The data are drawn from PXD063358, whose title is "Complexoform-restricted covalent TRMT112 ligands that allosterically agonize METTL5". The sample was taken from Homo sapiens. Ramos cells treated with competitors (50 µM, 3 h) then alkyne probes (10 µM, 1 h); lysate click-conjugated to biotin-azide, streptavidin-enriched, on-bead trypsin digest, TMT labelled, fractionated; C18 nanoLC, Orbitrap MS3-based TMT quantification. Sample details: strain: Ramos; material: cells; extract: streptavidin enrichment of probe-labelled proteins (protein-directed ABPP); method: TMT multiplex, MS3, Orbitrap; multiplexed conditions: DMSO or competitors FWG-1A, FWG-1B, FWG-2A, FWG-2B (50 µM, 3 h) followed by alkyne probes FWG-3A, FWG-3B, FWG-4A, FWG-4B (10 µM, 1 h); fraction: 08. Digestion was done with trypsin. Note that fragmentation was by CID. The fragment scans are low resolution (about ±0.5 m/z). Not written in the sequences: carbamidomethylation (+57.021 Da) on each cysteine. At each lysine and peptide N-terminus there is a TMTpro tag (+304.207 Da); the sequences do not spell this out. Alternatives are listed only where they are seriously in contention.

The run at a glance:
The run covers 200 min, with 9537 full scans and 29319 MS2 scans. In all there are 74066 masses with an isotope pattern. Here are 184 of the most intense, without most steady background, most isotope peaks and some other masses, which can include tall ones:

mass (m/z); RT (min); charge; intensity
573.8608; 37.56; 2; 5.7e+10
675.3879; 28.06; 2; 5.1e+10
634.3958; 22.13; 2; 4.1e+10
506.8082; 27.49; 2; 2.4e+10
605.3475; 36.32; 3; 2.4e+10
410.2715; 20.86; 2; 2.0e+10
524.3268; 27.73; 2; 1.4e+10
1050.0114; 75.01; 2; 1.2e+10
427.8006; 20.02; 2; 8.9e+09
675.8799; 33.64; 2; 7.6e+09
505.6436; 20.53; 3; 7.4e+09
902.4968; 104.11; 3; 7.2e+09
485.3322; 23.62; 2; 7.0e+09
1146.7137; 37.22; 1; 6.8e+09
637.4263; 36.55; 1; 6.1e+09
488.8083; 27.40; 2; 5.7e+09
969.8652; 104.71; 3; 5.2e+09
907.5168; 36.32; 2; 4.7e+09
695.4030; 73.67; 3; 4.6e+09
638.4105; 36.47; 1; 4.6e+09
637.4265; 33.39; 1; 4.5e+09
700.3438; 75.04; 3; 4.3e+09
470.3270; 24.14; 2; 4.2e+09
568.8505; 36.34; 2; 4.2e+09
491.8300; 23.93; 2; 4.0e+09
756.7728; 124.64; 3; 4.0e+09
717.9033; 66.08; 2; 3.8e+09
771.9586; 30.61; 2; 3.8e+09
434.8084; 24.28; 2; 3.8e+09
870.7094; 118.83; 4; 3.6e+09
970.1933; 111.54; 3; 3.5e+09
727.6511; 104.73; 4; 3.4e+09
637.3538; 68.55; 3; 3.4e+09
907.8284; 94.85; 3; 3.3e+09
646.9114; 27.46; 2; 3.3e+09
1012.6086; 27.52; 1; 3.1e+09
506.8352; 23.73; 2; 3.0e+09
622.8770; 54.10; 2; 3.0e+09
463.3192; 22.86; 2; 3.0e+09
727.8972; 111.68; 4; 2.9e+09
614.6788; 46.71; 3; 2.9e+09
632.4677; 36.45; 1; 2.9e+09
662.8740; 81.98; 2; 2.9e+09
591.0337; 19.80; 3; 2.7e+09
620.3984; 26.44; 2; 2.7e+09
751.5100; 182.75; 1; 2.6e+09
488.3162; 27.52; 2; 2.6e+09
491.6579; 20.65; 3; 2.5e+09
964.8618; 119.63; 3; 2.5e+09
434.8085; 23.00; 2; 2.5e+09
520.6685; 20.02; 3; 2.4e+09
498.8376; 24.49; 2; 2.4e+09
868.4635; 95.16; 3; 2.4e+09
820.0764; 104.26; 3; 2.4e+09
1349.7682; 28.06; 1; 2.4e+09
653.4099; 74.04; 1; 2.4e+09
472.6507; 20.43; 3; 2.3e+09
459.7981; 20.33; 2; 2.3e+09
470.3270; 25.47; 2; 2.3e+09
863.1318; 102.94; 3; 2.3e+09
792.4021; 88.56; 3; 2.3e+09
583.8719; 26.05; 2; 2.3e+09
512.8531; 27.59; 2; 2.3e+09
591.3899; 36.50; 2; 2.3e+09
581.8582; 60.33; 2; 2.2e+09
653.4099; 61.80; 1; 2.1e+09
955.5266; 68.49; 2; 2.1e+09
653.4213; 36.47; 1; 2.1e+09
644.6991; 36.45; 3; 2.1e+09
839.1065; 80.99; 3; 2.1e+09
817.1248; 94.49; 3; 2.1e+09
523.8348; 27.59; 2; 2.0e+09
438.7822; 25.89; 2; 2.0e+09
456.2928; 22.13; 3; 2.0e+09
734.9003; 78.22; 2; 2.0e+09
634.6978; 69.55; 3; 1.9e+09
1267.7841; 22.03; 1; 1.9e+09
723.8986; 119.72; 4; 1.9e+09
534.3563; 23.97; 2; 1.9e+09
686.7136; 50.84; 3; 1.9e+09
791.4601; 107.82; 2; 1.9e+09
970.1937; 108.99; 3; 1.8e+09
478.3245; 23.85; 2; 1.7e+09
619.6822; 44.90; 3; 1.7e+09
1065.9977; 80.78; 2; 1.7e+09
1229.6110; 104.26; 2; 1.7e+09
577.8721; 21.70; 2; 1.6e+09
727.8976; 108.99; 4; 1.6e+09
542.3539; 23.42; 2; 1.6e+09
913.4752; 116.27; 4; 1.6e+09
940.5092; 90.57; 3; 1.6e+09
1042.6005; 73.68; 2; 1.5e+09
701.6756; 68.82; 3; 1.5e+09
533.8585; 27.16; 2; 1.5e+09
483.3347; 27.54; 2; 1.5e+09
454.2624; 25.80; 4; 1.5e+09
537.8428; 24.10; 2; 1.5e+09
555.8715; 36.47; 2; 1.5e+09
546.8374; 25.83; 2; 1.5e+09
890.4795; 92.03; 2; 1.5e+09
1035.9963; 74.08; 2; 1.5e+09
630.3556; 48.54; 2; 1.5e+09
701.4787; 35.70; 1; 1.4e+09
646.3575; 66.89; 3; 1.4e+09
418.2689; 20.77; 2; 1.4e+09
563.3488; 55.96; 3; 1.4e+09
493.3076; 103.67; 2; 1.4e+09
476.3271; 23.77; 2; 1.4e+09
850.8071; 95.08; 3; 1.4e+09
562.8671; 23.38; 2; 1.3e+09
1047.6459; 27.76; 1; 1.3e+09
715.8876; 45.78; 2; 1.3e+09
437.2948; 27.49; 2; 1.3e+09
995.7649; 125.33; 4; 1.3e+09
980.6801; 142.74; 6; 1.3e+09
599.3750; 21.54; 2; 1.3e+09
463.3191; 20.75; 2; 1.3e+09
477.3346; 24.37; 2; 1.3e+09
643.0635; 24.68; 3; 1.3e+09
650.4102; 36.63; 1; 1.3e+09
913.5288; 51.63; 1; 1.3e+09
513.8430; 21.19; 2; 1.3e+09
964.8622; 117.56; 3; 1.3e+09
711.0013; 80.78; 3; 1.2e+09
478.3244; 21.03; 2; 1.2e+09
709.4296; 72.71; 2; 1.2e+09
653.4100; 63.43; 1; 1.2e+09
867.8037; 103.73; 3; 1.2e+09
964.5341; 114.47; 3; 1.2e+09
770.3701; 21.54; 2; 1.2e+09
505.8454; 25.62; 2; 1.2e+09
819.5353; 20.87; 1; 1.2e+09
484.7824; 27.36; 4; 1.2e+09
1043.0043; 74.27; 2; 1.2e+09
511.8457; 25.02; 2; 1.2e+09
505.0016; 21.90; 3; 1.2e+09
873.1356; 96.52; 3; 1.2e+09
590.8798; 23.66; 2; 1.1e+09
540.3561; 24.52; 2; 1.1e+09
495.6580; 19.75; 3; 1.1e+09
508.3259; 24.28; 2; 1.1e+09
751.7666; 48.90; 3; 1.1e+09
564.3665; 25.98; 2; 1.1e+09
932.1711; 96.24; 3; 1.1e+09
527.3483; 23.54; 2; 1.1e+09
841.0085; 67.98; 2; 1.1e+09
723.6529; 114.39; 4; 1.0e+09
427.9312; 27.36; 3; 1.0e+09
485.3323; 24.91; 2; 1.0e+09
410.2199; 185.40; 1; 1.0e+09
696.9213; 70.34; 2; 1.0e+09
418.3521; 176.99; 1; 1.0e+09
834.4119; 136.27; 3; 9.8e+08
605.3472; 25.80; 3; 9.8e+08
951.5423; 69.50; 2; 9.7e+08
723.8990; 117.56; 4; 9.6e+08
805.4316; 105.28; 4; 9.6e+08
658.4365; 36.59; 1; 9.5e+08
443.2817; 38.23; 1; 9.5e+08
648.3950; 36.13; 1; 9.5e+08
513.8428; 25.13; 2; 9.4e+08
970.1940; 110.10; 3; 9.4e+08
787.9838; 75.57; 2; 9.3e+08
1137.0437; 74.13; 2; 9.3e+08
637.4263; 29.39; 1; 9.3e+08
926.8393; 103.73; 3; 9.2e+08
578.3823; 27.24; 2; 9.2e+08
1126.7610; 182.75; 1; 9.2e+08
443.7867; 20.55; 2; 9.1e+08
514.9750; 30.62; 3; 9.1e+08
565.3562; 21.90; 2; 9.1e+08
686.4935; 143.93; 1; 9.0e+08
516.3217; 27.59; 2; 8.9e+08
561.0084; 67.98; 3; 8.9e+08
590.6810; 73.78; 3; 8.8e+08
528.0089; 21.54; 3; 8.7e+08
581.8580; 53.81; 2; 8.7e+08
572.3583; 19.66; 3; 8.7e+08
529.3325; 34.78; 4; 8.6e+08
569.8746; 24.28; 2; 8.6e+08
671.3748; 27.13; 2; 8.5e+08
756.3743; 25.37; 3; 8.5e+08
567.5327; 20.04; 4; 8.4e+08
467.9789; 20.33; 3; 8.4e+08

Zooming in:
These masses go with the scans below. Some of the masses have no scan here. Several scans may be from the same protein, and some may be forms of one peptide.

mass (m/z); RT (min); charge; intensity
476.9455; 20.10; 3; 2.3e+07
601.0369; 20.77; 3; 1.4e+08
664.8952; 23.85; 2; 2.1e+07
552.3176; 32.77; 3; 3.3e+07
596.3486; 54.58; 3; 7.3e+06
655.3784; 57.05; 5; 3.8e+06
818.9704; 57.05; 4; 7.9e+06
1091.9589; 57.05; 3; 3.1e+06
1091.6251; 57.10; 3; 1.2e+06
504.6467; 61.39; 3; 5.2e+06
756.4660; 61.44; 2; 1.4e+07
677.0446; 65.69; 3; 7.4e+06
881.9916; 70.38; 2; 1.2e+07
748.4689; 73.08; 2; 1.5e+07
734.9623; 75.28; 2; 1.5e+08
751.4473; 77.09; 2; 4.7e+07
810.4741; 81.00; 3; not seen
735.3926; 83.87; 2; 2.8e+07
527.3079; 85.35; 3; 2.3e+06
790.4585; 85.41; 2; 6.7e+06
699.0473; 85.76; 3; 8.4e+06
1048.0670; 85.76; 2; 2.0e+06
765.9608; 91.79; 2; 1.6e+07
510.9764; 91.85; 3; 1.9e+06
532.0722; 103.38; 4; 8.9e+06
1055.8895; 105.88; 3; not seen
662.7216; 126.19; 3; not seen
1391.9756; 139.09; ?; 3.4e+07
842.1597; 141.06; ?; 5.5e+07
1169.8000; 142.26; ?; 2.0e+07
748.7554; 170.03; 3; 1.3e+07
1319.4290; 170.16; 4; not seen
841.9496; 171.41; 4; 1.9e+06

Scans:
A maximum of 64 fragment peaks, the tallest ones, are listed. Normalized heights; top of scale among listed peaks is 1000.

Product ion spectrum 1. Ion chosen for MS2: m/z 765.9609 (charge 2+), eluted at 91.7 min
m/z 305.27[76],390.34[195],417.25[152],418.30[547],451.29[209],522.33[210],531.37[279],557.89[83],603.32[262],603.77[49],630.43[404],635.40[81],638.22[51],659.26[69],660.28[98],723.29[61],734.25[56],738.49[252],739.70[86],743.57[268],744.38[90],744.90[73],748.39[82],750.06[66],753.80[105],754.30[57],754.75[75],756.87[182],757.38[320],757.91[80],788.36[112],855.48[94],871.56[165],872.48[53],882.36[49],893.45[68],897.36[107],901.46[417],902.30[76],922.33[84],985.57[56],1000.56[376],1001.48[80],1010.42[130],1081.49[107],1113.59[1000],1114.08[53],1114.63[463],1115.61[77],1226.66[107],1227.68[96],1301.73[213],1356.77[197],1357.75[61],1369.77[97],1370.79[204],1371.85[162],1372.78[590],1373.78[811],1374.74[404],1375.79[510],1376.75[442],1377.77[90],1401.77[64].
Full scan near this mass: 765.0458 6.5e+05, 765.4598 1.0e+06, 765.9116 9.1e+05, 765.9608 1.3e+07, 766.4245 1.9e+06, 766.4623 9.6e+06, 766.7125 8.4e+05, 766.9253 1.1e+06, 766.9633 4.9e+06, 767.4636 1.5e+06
Peptide call: ILVLQNELER
Confidence in the match: 0.99
Also possible: -
From: UV radiation resistance-associated gene protein (UVRAG, Q9P2Y5)
Interpreted peaks:
390.34: a1+
417.25: y3+
418.30: b1+
451.29: y7++
531.37: b2+
630.43: b3+
660.28: y5+
743.57: b4+
744.38: b4+ isotope
757.38: prec-H2O++
788.36: y6+
871.56: b5+
872.48: b5+ isotope
901.46: y7+
902.30: y7+ isotope
985.57: b6+
1000.56: y8+
1001.48: y8+ isotope
1113.59: y9+
1356.77: b9+
1357.75: b9+ isotope

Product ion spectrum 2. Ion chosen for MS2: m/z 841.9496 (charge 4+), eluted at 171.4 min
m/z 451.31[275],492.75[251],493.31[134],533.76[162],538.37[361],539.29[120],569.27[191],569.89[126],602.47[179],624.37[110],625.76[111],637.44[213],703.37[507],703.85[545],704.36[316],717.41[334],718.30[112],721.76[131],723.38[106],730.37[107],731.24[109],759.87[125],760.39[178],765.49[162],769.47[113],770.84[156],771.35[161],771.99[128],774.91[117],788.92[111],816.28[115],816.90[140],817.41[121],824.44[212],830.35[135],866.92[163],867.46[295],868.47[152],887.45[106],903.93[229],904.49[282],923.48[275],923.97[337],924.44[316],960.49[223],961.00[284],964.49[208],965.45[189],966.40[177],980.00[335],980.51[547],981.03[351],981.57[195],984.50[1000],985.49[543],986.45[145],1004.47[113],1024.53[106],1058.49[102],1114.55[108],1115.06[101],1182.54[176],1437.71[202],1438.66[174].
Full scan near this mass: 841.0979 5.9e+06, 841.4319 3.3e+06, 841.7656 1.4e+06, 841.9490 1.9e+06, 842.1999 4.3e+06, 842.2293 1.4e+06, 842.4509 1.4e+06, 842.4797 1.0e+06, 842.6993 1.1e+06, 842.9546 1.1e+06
Peptide call: LALYEDGALDSLQLLSSSSLPGLGLEQDR
Confidence in the match: 0.90
Also possible: -
From: Interleukin-1 receptor-associated kinase 1 (IRAK1, P51617)
Interpreted peaks:
492.75: y9++
602.47: b3+
717.41: y6+
718.30: y6+ isotope
723.38: y14++
765.49: b4+
830.35: y7+
887.45: y8+
904.49: b14++
961.00: b15++
984.50: y9+
985.49: y9+ isotope
1058.49: y20++
1114.55: y21++

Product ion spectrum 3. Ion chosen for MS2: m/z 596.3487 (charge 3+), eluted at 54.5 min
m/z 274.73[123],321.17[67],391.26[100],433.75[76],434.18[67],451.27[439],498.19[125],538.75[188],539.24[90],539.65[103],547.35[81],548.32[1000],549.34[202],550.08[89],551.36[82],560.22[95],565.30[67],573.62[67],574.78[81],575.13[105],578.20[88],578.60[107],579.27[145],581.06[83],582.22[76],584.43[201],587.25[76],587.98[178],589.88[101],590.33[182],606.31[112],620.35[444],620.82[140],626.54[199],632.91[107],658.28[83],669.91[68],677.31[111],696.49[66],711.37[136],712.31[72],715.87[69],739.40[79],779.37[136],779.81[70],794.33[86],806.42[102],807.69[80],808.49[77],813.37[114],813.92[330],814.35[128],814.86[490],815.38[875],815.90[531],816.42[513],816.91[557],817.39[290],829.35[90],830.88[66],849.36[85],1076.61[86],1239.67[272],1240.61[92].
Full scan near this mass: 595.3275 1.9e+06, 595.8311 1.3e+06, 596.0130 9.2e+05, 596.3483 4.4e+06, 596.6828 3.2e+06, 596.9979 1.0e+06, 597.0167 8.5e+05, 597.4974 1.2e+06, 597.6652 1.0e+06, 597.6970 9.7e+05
Peptide call: EREFPLYPK
Confidence in the match: 0.99
Also possible: -
From: UV radiation resistance-associated gene protein (UVRAG, Q9P2Y5)
Interpreted peaks:
274.73: y2++
433.75: b4++
434.18: b1+
451.27: y1+
538.75: b6++
548.32: y2+
549.34: y2+ isotope
590.33: b2+
620.35: b7++
677.31: y8++
711.37: y3+
712.31: y3+ isotope
849.36: b4-NH3+
1076.61: b6+
1239.67: b7+
1240.61: b7+ isotope

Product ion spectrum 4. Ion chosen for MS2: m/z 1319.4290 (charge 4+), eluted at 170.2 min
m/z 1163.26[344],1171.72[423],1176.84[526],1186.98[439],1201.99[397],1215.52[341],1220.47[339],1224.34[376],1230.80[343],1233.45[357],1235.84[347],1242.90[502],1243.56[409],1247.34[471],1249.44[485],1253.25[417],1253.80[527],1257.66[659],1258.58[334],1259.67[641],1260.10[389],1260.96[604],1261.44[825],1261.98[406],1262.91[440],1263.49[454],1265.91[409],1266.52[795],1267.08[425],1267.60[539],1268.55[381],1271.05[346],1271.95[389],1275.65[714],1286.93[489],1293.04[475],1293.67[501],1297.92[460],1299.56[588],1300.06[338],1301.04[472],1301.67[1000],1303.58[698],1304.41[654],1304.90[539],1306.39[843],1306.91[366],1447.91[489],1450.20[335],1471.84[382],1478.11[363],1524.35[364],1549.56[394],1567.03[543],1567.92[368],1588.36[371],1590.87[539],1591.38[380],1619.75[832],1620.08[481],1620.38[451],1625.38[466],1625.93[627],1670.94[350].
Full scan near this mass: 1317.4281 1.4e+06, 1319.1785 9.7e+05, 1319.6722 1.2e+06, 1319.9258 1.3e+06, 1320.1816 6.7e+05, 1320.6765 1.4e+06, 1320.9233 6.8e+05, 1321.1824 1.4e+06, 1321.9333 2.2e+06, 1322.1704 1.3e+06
Peptide call: no peptide assigned

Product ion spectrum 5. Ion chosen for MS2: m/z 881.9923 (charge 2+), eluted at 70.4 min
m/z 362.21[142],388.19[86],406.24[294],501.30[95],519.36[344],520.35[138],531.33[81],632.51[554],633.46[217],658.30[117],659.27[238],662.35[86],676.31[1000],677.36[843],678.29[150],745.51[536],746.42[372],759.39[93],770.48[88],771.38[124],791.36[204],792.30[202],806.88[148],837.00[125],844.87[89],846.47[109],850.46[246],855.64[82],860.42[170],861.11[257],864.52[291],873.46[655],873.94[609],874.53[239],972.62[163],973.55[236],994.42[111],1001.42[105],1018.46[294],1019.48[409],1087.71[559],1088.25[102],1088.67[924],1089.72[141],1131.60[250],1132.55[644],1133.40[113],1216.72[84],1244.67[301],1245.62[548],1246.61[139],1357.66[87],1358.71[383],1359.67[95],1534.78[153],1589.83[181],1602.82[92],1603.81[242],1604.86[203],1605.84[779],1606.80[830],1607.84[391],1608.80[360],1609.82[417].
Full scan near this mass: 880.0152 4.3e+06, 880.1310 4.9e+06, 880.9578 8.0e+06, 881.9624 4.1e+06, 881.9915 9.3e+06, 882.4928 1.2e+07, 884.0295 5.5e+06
Peptide call: TILLQVDQNCVR
Confidence in the match: 0.99
Also possible: -
From: UV radiation resistance-associated gene protein (UVRAG, Q9P2Y5)
Interpreted peaks:
406.24: b1+
501.30: b2-H2O+
519.36: b2+
520.35: b2+ isotope
531.33: y4-NH3+
632.51: b3+
633.46: b3+ isotope
658.30: y5-H2O+
659.27: y5-NH3+
676.31: y5+
745.51: b4+
791.36: y6+
855.64: b5-H2O+
873.94: prec-NH3++
972.62: b6+
1001.42: y8-NH3+
1018.46: y8+
1087.71: b7+
1131.60: y9+
1244.67: y10+
1357.66: y11+

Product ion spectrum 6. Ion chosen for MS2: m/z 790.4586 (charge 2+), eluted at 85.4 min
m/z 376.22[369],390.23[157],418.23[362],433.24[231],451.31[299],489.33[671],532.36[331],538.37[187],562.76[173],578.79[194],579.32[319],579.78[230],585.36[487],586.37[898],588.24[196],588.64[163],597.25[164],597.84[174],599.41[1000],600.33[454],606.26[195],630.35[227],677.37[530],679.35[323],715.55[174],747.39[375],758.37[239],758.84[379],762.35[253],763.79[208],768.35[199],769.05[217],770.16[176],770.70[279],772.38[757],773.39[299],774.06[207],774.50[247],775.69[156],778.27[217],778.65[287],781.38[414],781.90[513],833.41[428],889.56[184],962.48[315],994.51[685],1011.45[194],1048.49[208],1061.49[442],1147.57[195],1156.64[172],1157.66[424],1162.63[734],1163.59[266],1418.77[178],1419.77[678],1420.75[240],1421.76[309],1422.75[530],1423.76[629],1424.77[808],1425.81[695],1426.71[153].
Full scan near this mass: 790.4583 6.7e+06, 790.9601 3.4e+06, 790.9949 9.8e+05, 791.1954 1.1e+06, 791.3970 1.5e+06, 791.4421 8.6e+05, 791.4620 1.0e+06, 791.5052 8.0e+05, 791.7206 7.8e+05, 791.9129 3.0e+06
Peptide call: LTVEAAQFIQR
Confidence in the match: 0.99
Also possible: -
From: Steryl-sulfatase (STS, P08842)
Interpreted peaks:
390.23: a1+
418.23: b1+
747.39: b4+
762.35: y6+
781.38: prec-H2O++
833.41: y7+
889.56: b6+
962.48: y8+
1061.49: y9+
1147.57: b8-NH3+
1162.63: y10+
1163.59: y10+ isotope

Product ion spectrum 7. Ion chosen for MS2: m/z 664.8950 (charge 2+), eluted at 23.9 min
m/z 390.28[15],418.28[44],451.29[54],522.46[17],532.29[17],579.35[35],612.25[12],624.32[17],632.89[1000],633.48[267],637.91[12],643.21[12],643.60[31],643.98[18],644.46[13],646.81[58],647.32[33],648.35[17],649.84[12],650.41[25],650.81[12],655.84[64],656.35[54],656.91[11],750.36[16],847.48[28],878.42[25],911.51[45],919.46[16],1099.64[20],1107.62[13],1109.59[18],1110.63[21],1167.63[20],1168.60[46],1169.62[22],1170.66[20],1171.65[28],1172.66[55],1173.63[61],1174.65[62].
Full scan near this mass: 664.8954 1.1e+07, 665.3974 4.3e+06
Peptide call: INM[Oxidation]AGAK
Confidence in the match: 0.98
Also possible: -
From: G2/mitotic-specific cyclin-B1 (CCNB1, P14635) (or a close relative)
Interpreted peaks:
418.28: b1+
451.29: y1+
579.35: y3+
633.48: y4-NH3+
650.41: y4+
655.84: prec-H2O++
750.36: b4+
878.42: b6+
911.51: y6+

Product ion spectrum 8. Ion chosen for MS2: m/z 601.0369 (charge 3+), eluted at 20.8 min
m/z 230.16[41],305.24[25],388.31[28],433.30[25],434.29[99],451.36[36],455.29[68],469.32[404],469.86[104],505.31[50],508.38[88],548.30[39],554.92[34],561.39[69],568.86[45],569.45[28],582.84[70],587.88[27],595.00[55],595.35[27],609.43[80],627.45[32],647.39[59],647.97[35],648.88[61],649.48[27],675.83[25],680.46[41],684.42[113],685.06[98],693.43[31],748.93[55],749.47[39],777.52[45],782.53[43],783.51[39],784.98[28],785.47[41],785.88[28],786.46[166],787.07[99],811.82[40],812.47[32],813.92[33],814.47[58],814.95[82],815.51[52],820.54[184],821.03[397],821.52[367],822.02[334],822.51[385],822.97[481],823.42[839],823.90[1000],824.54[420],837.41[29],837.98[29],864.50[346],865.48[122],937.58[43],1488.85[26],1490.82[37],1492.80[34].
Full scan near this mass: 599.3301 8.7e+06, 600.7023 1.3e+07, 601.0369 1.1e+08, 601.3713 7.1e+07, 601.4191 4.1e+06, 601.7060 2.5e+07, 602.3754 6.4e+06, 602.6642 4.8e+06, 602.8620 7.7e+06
Peptide call: EAKPSATGK
Confidence in the match: 0.99
Also possible: -
From: G2/mitotic-specific cyclin-B1 (CCNB1, P14635)
Interpreted peaks:
305.24: y3++
434.29: b1+
451.36: y1+
469.32: b3++
505.31: b2+
508.38: y2+
561.39: b5++
609.43: y3+
647.39: b7++
648.88: y7++
680.46: y4+
684.42: y8++
749.47: y5-H2O+
864.50: y6+
865.48: y6+ isotope
937.58: b3+

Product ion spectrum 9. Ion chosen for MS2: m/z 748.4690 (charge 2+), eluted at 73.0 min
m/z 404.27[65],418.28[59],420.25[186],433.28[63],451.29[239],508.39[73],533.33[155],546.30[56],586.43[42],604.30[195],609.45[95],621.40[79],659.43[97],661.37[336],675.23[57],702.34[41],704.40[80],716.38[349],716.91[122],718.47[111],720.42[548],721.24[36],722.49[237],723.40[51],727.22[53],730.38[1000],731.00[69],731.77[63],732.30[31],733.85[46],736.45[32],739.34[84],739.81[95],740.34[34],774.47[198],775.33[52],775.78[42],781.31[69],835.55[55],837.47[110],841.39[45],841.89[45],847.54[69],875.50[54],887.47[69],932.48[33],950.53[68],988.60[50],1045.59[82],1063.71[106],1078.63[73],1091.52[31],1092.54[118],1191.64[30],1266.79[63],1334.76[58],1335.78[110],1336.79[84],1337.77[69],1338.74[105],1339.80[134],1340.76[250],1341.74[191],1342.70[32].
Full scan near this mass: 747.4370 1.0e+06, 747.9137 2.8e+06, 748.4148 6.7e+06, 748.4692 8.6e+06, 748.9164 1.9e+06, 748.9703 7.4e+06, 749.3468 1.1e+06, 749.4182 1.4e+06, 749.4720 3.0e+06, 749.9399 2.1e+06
Peptide call: QLIDITGK
Confidence in the match: 0.95
Also possible: -
From: Ubiquitin-associated protein 2-like (UBAP2L, Q14157)
Interpreted peaks:
451.29: y1+
508.39: y2+
546.30: b2+
609.45: y3+
659.43: b3+
704.40: y4-H2O+
722.49: y4+
723.40: y4+ isotope
739.34: prec-H2O++
774.47: b4+
775.33: b4+ isotope
837.47: y5+
887.47: b5+
950.53: y6+
988.60: b6+
1045.59: b7+
1063.71: y7+

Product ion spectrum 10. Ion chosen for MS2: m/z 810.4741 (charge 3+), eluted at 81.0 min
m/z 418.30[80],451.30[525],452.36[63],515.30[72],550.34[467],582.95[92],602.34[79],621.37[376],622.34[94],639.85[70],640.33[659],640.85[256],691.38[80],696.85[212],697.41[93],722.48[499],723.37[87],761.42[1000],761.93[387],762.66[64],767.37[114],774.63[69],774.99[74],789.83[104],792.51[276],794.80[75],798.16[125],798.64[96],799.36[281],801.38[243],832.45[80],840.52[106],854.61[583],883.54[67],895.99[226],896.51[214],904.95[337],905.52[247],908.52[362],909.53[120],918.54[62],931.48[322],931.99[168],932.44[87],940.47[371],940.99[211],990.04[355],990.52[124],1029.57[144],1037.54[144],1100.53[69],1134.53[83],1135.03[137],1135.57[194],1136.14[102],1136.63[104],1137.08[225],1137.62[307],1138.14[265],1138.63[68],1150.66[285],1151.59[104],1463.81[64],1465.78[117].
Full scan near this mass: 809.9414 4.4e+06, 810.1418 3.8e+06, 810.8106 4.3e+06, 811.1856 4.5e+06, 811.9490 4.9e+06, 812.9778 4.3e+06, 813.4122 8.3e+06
Peptide call: LKENADLEWTAVK
Confidence in the match: 0.99
Also possible: -
From: Interleukin-1 receptor-associated kinase 1 (IRAK1, P51617)
Interpreted peaks:
418.30: b1+
451.30: y1+
452.36: y1+ isotope
550.34: y2+
582.95: b5++
621.37: y3+
622.34: y3+ isotope
640.33: b6++
696.85: b7++
722.48: y4+
723.37: y4+ isotope
761.42: b8++
854.61: b9++
895.99: b10-H2O++
904.95: b10++
908.52: y5+
909.53: y5+ isotope
931.48: b11-H2O++
940.47: b11++
990.04: b12++
1037.54: y6+
1150.66: y7+
1151.59: y7+ isotope

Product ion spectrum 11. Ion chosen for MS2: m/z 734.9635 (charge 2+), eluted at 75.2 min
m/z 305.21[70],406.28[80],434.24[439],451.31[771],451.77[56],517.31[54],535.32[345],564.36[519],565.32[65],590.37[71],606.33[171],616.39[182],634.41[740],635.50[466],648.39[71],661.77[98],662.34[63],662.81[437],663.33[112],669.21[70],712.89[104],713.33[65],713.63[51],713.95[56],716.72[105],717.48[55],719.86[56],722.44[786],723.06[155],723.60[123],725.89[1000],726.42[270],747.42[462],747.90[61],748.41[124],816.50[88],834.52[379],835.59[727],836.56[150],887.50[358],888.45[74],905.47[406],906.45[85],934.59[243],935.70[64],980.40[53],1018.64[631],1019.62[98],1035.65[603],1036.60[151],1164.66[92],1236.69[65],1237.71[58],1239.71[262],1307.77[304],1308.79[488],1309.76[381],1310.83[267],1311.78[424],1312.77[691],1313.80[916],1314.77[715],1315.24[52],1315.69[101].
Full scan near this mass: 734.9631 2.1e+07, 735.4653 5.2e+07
Peptide call: ETVLSALK
Confidence in the match: 0.99
Also possible: -
From: Nuclear envelope pore membrane protein POM 121 (POM121, Q96HA1) (or a close relative)
Interpreted peaks:
406.28: a1+
434.24: b1+
451.31: y1+
517.31: b2-H2O+
535.32: b2+
564.36: y2+
565.32: y2+ isotope
606.33: a3+
616.39: b3-H2O+
634.41: b3+
722.44: y4+
725.89: prec-H2O++
747.42: b4+
816.50: b5-H2O+
834.52: b5+
835.59: y5+
836.56: y5+ isotope
887.50: b6-H2O+
888.45: b6-H2O+ isotope
905.47: b6+
906.45: b6+ isotope
934.59: y6+
935.70: y6+ isotope
1018.64: b7+
1019.62: b7+ isotope
1035.65: y7+
1036.60: y7+ isotope

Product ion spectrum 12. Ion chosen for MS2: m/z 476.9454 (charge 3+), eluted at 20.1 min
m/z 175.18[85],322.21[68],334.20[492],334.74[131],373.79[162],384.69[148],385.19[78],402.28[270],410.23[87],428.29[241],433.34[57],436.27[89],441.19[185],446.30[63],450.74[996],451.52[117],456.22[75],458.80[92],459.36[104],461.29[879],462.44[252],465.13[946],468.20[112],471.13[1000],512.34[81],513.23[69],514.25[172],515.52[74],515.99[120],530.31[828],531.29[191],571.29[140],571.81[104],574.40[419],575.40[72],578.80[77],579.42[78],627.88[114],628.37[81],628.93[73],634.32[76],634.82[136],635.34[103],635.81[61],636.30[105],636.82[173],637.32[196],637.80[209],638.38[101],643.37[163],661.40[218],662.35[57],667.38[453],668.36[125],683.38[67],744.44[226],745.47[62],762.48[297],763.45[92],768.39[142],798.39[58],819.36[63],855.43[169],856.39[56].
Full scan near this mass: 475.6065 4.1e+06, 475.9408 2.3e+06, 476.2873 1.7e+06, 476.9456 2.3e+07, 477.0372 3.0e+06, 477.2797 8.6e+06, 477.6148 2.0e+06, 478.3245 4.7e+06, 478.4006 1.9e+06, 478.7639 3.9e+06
Peptide call: GVLSTHQNIR
Confidence in the match: 0.99
Also possible: -
From: Malonate--CoA ligase ACSF3, mitochondrial (ACSF3, Q4G176)
Interpreted peaks:
175.18: y1+
334.20: y5++ or a1+
384.69: y6++
402.28: y3+
428.29: y7++
433.34: a2+
450.74: b6++
461.29: b2+
462.44: b2+ isotope
471.13: prec-H2O+++
512.34: y4-H2O+
514.25: b7++
530.31: y4+
531.29: y4+ isotope
571.29: b8++
574.40: b3+
575.40: b3+ isotope
627.88: b9++
643.37: b4-H2O+
661.40: b4+
662.35: b4+ isotope
667.38: y5+
668.36: y5+ isotope
744.44: b5-H2O+
745.47: b5-H2O+ isotope
762.48: b5+
763.45: b5+ isotope
768.39: y6+
855.43: y7+
856.39: y7+ isotope

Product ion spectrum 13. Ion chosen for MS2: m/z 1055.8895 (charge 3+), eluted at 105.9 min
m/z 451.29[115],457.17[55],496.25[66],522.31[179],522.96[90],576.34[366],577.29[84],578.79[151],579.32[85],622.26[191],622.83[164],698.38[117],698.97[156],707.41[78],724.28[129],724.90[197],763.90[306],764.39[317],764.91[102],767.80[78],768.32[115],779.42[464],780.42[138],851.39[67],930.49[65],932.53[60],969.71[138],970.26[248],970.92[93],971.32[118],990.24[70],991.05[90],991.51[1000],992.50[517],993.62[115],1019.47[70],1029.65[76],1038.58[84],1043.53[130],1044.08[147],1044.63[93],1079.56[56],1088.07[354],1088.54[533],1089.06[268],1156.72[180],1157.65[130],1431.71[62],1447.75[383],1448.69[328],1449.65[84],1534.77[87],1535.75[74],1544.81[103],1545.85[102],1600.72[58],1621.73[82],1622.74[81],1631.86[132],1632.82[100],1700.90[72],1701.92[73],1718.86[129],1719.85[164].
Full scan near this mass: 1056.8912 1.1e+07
Peptide call: SAIPEQIISSTLSSPSSNAPDPCAK
Confidence in the match: 0.99
Also possible: -
From: Nuclear envelope pore membrane protein POM 121 (POM121, Q96HA1) (or a close relative)
Interpreted peaks:
451.29: y1+
496.25: y6++
522.31: y2+
576.34: b3+
577.29: b3+ isotope
578.79: b8++
724.28: y11++
764.39: b12-H2O++
768.32: y12++
779.42: y4+
780.42: y4+ isotope
930.49: b6+
991.51: y6+
992.50: y6+ isotope
1043.53: b7+ or b18-H2O++
1088.54: b19++
1156.72: b8+
1157.65: b8+ isotope
1431.71: b11+
1447.75: y11+
1448.69: y11+ isotope
1534.77: y12+
1535.75: y12+ isotope
1544.81: b12+
1545.85: b12+ isotope
1621.73: y13+
1622.74: y13+ isotope
1631.86: b13+
1632.82: b13+ isotope
1700.90: b14-H2O+
1718.86: b14+
1719.85: b14+ isotope

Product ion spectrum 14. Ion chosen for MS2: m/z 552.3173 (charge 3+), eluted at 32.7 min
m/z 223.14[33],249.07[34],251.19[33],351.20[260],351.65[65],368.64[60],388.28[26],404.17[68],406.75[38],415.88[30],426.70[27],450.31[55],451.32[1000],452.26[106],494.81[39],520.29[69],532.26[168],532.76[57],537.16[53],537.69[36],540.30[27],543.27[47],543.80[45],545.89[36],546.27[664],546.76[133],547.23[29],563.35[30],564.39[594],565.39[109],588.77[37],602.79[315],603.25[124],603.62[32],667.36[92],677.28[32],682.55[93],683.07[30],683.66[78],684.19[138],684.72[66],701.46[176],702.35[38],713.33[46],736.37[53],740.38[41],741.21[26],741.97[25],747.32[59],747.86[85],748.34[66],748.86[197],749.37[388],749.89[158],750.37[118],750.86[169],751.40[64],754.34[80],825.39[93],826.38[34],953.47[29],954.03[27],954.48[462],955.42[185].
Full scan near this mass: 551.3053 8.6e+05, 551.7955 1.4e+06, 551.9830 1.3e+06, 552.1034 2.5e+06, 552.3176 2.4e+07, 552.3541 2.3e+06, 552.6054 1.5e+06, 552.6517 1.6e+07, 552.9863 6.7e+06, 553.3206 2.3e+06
Peptide call: GSAFSAEHLK
Confidence in the match: 0.99
Also possible: -
From: UV radiation resistance-associated gene protein (UVRAG, Q9P2Y5)
Interpreted peaks:
351.20: y3++
451.32: y1+
452.26: y1+ isotope
494.81: y6++
520.29: b3+
564.39: y2+
565.39: y2+ isotope
602.79: b9++
667.36: b4+
701.46: y3+
702.35: y3+ isotope
736.37: b5-H2O+
754.34: b5+
825.39: b6+
826.38: b6+ isotope
954.48: b7+
955.42: b7+ isotope

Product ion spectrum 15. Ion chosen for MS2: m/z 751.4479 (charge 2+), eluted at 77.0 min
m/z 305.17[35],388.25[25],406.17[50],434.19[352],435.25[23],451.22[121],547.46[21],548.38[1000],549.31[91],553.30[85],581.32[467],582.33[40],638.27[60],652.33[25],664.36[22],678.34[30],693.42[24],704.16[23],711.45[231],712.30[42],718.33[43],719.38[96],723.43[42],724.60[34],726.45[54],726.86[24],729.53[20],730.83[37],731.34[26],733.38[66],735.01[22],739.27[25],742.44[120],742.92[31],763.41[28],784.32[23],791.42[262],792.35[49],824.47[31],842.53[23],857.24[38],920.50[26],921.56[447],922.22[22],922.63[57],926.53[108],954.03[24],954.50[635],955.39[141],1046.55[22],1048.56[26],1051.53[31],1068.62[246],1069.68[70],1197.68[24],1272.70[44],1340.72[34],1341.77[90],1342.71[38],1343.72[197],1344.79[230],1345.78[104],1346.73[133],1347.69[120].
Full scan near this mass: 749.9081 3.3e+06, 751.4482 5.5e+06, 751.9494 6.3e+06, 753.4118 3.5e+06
Relative to scan 3, this peptide measures about 285.14 Da lighter. The peaks in common include that scan's b1+, y1+, y2+ and y3+. Shifted by that mass: scan 3's b6+ to 791.42 (b4+ here), b7+ to 954.50 (b5+ here).
Peptide call: EFPLYPK
Confidence in the match: 0.99
Also possible: -
From: UV radiation resistance-associated gene protein (UVRAG, Q9P2Y5)
Interpreted peaks:
406.17: a1+
434.19: b1+
435.25: b1+ isotope
451.22: y1+
548.38: y2+
549.31: y2+ isotope
553.30: a2+
581.32: b2+
582.33: b2+ isotope
678.34: b3+
693.42: y3-H2O+
711.45: y3+
712.30: y3+ isotope
742.44: prec-H2O++
763.41: a4+
791.42: b4+
792.35: b4+ isotope
824.47: y4+
921.56: y5+
926.53: a5+
954.50: b5+
955.39: b5+ isotope
1051.53: b6+
1068.62: y6+
1069.68: y6+ isotope

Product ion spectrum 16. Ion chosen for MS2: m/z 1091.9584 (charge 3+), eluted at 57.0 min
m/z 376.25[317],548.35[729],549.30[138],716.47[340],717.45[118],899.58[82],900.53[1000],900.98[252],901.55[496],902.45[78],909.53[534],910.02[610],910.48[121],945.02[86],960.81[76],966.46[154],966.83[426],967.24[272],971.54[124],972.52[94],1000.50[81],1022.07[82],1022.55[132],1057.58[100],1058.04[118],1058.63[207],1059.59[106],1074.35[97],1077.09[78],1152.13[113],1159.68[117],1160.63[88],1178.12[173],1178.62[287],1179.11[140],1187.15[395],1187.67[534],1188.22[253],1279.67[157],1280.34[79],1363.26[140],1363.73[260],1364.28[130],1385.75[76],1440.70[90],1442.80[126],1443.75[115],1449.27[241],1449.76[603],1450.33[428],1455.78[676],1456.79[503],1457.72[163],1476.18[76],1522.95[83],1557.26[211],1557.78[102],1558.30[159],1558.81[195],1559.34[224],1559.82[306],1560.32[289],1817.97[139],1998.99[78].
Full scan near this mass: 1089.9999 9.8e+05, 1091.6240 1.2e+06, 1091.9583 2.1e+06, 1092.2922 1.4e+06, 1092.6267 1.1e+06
Peptide call: APPTLQAETATKPQATSAPSPAPK as its M+1 isotope
Confidence in the match: 0.80
Also possible: APPTLQAETATKPQ[Deamidated]ATSAPSPAPK 0.05
Either deamidation, or the instrument picked a heavier isotope.
From: Nuclear envelope pore membrane protein POM 121 (POM121, Q96HA1) (or a close relative)
Interpreted peaks for the leading candidate:
376.25: b1+
548.35: y2+
549.30: y2+ isotope
716.47: y4+
717.45: y4+ isotope
900.53: y6+
900.98: b12-NH3++ or b12-H2O++
910.02: b12++
945.02: y13++
966.83: y23+++
971.54: y7+
972.52: y7+ isotope
1022.55: b14++
1058.04: b15++
1058.63: y8+
1059.59: y8+ isotope
1152.13: b17++
1159.68: y9+
1160.63: y9+ isotope
1178.12: b18-H2O++
1187.67: b18++
1279.67: b20++
1363.73: b22++
1385.75: b11+
1449.76: y23++
1455.78: y12+
1456.79: y12+ isotope
1817.97: b12+

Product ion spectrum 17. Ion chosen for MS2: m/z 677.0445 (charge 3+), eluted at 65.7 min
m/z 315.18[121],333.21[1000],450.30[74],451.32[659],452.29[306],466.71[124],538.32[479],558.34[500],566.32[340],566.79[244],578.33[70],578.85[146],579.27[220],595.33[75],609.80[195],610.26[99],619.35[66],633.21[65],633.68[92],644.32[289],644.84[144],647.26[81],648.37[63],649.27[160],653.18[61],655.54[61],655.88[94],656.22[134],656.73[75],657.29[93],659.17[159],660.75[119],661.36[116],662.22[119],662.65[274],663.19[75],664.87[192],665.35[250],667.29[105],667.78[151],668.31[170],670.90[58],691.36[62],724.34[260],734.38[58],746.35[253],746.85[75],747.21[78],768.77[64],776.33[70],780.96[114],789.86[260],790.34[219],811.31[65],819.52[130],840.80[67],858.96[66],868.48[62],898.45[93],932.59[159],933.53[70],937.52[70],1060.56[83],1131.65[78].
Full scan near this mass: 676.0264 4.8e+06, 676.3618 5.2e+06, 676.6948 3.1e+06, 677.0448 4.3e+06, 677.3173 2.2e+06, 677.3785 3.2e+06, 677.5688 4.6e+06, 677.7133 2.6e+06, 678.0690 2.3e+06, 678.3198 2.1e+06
Peptide call: CLLQIQASSGESK
Confidence in the match: 0.99
Also possible: -
From: Mitochondrial carnitine/acylcarnitine carrier protein (SLC25A20, O43772)
Interpreted peaks:
451.32: y1+
538.32: y2+
566.32: b7++
578.33: b2+
609.80: b8++
644.32: b9-H2O++
667.29: y3+
691.36: b3+
724.34: y4+
746.35: b11++
780.96: b12-H2O++
789.86: b12++
811.31: y5+
819.52: b4+
898.45: y6+
932.59: b5+
933.53: b5+ isotope
1060.56: b6+
1131.65: b7+

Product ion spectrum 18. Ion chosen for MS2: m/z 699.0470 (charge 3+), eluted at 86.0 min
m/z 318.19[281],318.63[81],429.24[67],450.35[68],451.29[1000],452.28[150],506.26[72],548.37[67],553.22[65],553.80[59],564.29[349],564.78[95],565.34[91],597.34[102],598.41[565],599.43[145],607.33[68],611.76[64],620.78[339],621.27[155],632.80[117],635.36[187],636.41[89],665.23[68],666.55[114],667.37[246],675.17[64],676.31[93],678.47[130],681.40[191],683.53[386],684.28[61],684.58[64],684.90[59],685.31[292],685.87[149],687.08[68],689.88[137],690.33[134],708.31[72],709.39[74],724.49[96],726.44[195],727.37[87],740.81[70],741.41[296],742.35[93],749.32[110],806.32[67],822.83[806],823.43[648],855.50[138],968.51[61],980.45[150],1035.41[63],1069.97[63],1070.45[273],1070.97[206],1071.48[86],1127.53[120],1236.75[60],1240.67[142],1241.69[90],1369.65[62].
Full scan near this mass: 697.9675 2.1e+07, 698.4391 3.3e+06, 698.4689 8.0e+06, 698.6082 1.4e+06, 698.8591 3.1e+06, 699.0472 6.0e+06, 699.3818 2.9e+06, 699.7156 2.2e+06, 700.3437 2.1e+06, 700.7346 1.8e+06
Peptide call: GGSTTGSQFLEQFK
Confidence in the match: 0.99
Also possible: -
From: Ubiquitin-associated protein 2-like (UBAP2L, Q14157)
Interpreted peaks:
451.29: y1+
452.28: y1+ isotope
506.26: b3+
564.29: b9++
598.41: y2+
599.43: y2+ isotope
607.33: b4+
611.76: b10-H2O++
620.78: b10++
676.31: b11-H2O++
685.31: b11++
690.33: b5-H2O+
708.31: b5+
709.39: y3-NH3+
726.44: y3+
727.37: y3+ isotope
749.32: b12++
822.83: b13++
855.50: y4+
968.51: y5+
980.45: b8+
1127.53: b9+
1240.67: b10+
1241.69: b10+ isotope
1369.65: b11+

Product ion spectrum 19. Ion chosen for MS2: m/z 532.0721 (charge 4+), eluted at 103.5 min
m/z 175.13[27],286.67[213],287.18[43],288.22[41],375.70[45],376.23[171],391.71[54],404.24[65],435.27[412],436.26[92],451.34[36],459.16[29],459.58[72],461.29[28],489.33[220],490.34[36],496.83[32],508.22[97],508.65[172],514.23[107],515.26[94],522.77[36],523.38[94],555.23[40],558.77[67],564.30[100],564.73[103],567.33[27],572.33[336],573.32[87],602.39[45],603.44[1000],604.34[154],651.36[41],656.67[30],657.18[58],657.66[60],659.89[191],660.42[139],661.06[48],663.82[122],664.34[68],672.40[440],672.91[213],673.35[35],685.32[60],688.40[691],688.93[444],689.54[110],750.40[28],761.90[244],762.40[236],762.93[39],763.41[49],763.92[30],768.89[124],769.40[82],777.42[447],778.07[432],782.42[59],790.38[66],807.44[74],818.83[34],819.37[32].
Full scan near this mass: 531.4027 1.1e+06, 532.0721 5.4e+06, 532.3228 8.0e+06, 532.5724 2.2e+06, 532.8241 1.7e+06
Peptide call: ALNFGLGRPLPLHFLR
Confidence in the match: 0.99
Also possible: -
From: G2/mitotic-specific cyclin-B1 (CCNB1, P14635)
Interpreted peaks:
175.13: y1+
286.67: y4++
376.23: b1+
391.71: y6++
435.27: y3+
436.26: y3+ isotope
489.33: b2+
490.34: b2+ isotope
496.83: y8++
508.65: y13+++
567.33: b8++
572.33: y4+
573.32: y4+ isotope
603.44: y10++ or b3+
659.89: y11++
672.40: b10++
685.32: y5+
688.40: y12++
750.40: b4+
761.90: y13++
777.42: b12++
782.42: y6+
807.44: b5+

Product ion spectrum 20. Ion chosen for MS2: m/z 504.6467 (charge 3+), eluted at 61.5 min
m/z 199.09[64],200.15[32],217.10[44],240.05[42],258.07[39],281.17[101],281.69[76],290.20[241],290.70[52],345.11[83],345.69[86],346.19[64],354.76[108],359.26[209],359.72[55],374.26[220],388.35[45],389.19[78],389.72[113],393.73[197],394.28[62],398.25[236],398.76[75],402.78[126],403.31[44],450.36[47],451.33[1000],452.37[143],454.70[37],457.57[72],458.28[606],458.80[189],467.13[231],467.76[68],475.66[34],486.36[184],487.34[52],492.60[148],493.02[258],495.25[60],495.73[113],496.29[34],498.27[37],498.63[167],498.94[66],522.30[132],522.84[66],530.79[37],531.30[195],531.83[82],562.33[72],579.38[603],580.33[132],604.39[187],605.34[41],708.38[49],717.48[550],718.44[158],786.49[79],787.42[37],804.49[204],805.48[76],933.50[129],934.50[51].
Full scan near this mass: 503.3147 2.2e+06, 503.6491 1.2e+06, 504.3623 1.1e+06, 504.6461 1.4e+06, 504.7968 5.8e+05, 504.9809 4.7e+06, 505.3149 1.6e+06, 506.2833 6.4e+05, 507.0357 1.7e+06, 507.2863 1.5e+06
Peptide call: VSLLSEQK
Confidence in the match: 0.85
Also possible: VISSIEQK 0.10
Different peptides fit this precursor.
From: 5-cytosine rRNA methyltransferase NSUN4 (NSUN4, Q96CB9)
Interpreted peaks for the leading candidate:
290.20: y2++
354.76: y3++
359.26: b4++
393.73: b5-H2O++
398.25: y4++
402.78: b5++
451.33: y1+
452.37: y1+ isotope
454.70: y5++
458.28: b6-H2O++
467.13: b6++
498.63: prec-H2O+++
522.30: b7-H2O++
531.30: b7++
562.33: y2-NH3+
579.38: y2+
580.33: y2+ isotope
604.39: b3+
605.34: b3+ isotope
708.38: y3+
717.48: b4+
718.44: b4+ isotope
786.49: b5-H2O+
787.42: b5-H2O+ isotope
804.49: b5+
805.48: b5+ isotope
933.50: b6+
934.50: b6+ isotope

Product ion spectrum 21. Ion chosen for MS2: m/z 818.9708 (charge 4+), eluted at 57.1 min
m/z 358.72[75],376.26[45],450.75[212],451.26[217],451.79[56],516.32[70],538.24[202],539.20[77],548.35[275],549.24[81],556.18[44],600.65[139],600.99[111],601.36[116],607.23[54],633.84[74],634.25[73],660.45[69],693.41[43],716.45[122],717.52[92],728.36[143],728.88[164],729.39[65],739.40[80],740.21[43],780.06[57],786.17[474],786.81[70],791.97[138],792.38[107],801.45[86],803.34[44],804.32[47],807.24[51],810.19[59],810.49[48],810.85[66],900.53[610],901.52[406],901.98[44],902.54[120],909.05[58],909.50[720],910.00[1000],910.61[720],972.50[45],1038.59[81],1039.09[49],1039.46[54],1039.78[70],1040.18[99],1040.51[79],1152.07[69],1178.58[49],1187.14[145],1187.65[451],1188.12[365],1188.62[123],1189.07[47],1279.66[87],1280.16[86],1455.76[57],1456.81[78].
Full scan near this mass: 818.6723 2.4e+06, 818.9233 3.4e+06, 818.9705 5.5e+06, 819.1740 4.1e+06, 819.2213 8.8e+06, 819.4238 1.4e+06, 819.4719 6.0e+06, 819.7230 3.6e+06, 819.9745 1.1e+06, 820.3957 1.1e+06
Peptide call: APPTLQAETATKPQATSAPSPAPK
Confidence in the match: 0.90
Also possible: -
From: Nuclear envelope pore membrane protein POM 121 (POM121, Q96HA1) (or a close relative)
Interpreted peaks:
358.72: y4++
376.26: b1+
450.75: y6++
451.26: y1+
548.35: y2+
549.24: y2+ isotope
601.36: y3-H2O+
716.45: y4+
728.88: y12++
803.34: y5+
900.53: y6+
901.52: y6+ isotope
901.98: y21+++
910.00: b12++
1040.51: y8-H2O+
1187.65: b18++
1279.66: b20++
1455.76: y12+

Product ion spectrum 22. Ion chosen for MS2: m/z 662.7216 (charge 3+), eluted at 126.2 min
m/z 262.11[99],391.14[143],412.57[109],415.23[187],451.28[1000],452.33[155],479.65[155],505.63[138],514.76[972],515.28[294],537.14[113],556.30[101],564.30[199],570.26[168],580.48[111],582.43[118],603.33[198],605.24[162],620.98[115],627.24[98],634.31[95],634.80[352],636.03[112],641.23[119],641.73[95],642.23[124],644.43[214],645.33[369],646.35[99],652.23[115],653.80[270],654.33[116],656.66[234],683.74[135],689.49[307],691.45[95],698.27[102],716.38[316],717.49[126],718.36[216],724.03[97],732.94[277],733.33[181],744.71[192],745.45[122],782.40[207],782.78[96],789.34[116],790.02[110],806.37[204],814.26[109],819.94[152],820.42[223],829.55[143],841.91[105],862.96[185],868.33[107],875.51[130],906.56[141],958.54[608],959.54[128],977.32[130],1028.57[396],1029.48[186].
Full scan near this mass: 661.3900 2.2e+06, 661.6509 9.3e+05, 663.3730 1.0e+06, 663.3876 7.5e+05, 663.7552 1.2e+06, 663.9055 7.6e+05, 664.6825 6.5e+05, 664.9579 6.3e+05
Peptide call: LNALLEPGGVLTISER
Confidence in the match: 0.90
Also possible: -
From: Midasin (MDN1, Q9NU22)
Interpreted peaks:
391.14: y3+
514.76: y10++
603.33: b3+
605.24: y5+
634.80: b10++
691.45: b11++
716.38: b4+
717.49: b4+ isotope
718.36: y6+
829.55: b5+
841.91: b14++
906.56: b15++
958.54: b6+
959.54: b6+ isotope
1028.57: y10+
1029.48: y10+ isotope

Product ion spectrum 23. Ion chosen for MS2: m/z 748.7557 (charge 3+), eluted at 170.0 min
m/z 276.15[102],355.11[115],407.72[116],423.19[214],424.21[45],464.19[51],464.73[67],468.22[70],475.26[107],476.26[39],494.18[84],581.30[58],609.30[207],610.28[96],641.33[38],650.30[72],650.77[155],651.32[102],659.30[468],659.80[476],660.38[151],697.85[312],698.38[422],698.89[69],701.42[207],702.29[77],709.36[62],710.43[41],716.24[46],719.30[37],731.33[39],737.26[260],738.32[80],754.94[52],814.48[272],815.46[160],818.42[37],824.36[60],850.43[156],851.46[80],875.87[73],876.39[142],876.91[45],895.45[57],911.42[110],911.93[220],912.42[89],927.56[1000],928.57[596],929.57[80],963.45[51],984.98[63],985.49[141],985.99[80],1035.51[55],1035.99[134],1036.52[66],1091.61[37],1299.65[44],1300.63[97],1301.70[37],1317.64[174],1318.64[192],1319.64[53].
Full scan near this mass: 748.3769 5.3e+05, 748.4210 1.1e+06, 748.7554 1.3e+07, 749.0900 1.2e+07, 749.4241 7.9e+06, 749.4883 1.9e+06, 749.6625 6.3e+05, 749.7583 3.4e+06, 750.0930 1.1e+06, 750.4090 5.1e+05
Peptide call: GLPELLPEQLLQDAFTR
Confidence in the match: 0.99
Also possible: -
From: Capping protein, Arp2/3 and myosin-I linker protein 2 (CARMIL2, Q6F5E8)
Interpreted peaks:
276.15: y2+
407.72: b5++
423.19: y3+
424.21: y3+ isotope
475.26: b2+
494.18: y4+
609.30: y5+
610.28: y5+ isotope
641.33: b9++
650.30: y11-H2O++
659.80: y11++
698.38: b10++
701.42: b4+
702.29: b4+ isotope
719.30: y6-H2O+
737.26: y6+
738.32: y6+ isotope
814.48: b5+
815.46: b5+ isotope
818.42: b12++
850.43: y7+
851.46: y7+ isotope
876.39: b13++ or y15-H2O++
911.93: b14++
927.56: b6+
928.57: b6+ isotope
963.45: y8+
985.49: b15++
1035.99: b16++
1091.61: y9+
1299.65: y11-H2O+
1300.63: y11-NH3+
1301.70: y11-NH3+ isotope
1317.64: y11+

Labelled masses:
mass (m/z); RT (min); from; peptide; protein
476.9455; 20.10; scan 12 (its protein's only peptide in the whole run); GVLSTHQNIR; ACSF3 (rests on one peptide)
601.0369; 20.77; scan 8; EAKPSATGK; CCNB1
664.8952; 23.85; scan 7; INM[Oxidation]AGAK; CCNB1 (or a close relative)
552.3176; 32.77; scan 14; GSAFSAEHLK; UVRAG
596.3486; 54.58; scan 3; EREFPLYPK; UVRAG
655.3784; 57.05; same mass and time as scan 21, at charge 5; APPTLQAETATKPQATSAPSPAPK; POM121 (or a close relative)
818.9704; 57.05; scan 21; APPTLQAETATKPQATSAPSPAPK; POM121 (or a close relative)
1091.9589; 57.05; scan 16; APPTLQAETATKPQATSAPSPAPK as its M+1 isotope (uncertain); POM121 (or a close relative)
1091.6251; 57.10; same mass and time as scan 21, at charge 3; APPTLQAETATKPQATSAPSPAPK; POM121 (or a close relative)
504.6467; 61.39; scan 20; VSLLSEQK; NSUN4
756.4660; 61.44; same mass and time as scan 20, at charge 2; VSLLSEQK; NSUN4
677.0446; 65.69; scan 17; CLLQIQASSGESK; SLC25A20
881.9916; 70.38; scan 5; TILLQVDQNCVR; UVRAG
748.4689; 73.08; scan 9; QLIDITGK; UBAP2L
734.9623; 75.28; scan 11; ETVLSALK; POM121 (or a close relative)
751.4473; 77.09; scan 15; EFPLYPK; UVRAG
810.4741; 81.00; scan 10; LKENADLEWTAVK; IRAK1
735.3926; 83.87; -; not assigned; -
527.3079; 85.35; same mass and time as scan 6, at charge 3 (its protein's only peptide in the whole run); LTVEAAQFIQR; STS (rests on one peptide)
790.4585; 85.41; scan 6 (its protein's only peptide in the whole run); LTVEAAQFIQR; STS (rests on one peptide)
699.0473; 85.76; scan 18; GGSTTGSQFLEQFK; UBAP2L
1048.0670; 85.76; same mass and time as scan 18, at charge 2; GGSTTGSQFLEQFK; UBAP2L
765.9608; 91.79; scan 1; ILVLQNELER; UVRAG
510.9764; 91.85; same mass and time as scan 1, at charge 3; ILVLQNELER; UVRAG
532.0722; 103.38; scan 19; ALNFGLGRPLPLHFLR; CCNB1
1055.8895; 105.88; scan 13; SAIPEQIISSTLSSPSSNAPDPCAK; POM121 (or a close relative)
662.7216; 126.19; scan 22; LNALLEPGGVLTISER; MDN1
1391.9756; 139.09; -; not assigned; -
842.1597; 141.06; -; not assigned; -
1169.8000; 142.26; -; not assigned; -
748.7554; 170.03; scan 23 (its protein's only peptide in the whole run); GLPELLPEQLLQDAFTR; CARMIL2 (rests on one peptide)
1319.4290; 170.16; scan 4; not assigned; -
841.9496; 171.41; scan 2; LALYEDGALDSLQLLSSSSLPGLGLEQDR; IRAK1

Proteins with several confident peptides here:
- Scans 1, 3, 5, 14 and 15: 5 peptides of UV radiation resistance-associated gene protein (UVRAG, Q9P2Y5). These scans cover residues 177-188, 244-253, 276-285 and 407-415 of its 699 residues.
- Scans 2 and 10: 2 peptides of Interleukin-1 receptor-associated kinase 1 (IRAK1, P51617). These scans cover residues 241-253 and 673-701 of its 712 residues.
- Scans 7, 8 and 19: 3 peptides of G2/mitotic-specific cyclin-B1 (CCNB1, P14635). These scans cover residues 19-25, 65-73 and 292-307 of its 433 residues. 1 of the peptides could also come from a close relative.
- Scans 9 and 18: 2 peptides of Ubiquitin-associated protein 2-like (UBAP2L, Q14157). These scans cover residues 56-63 and 354-367 of its 1087 residues.
- Scans 11, 13, 16 and 21: 3 peptides of Nuclear envelope pore membrane protein POM 121 (POM121, Q96HA1). These scans cover residues 285-317 and 678-701 of its 1249 residues. Each could also come from a close relative.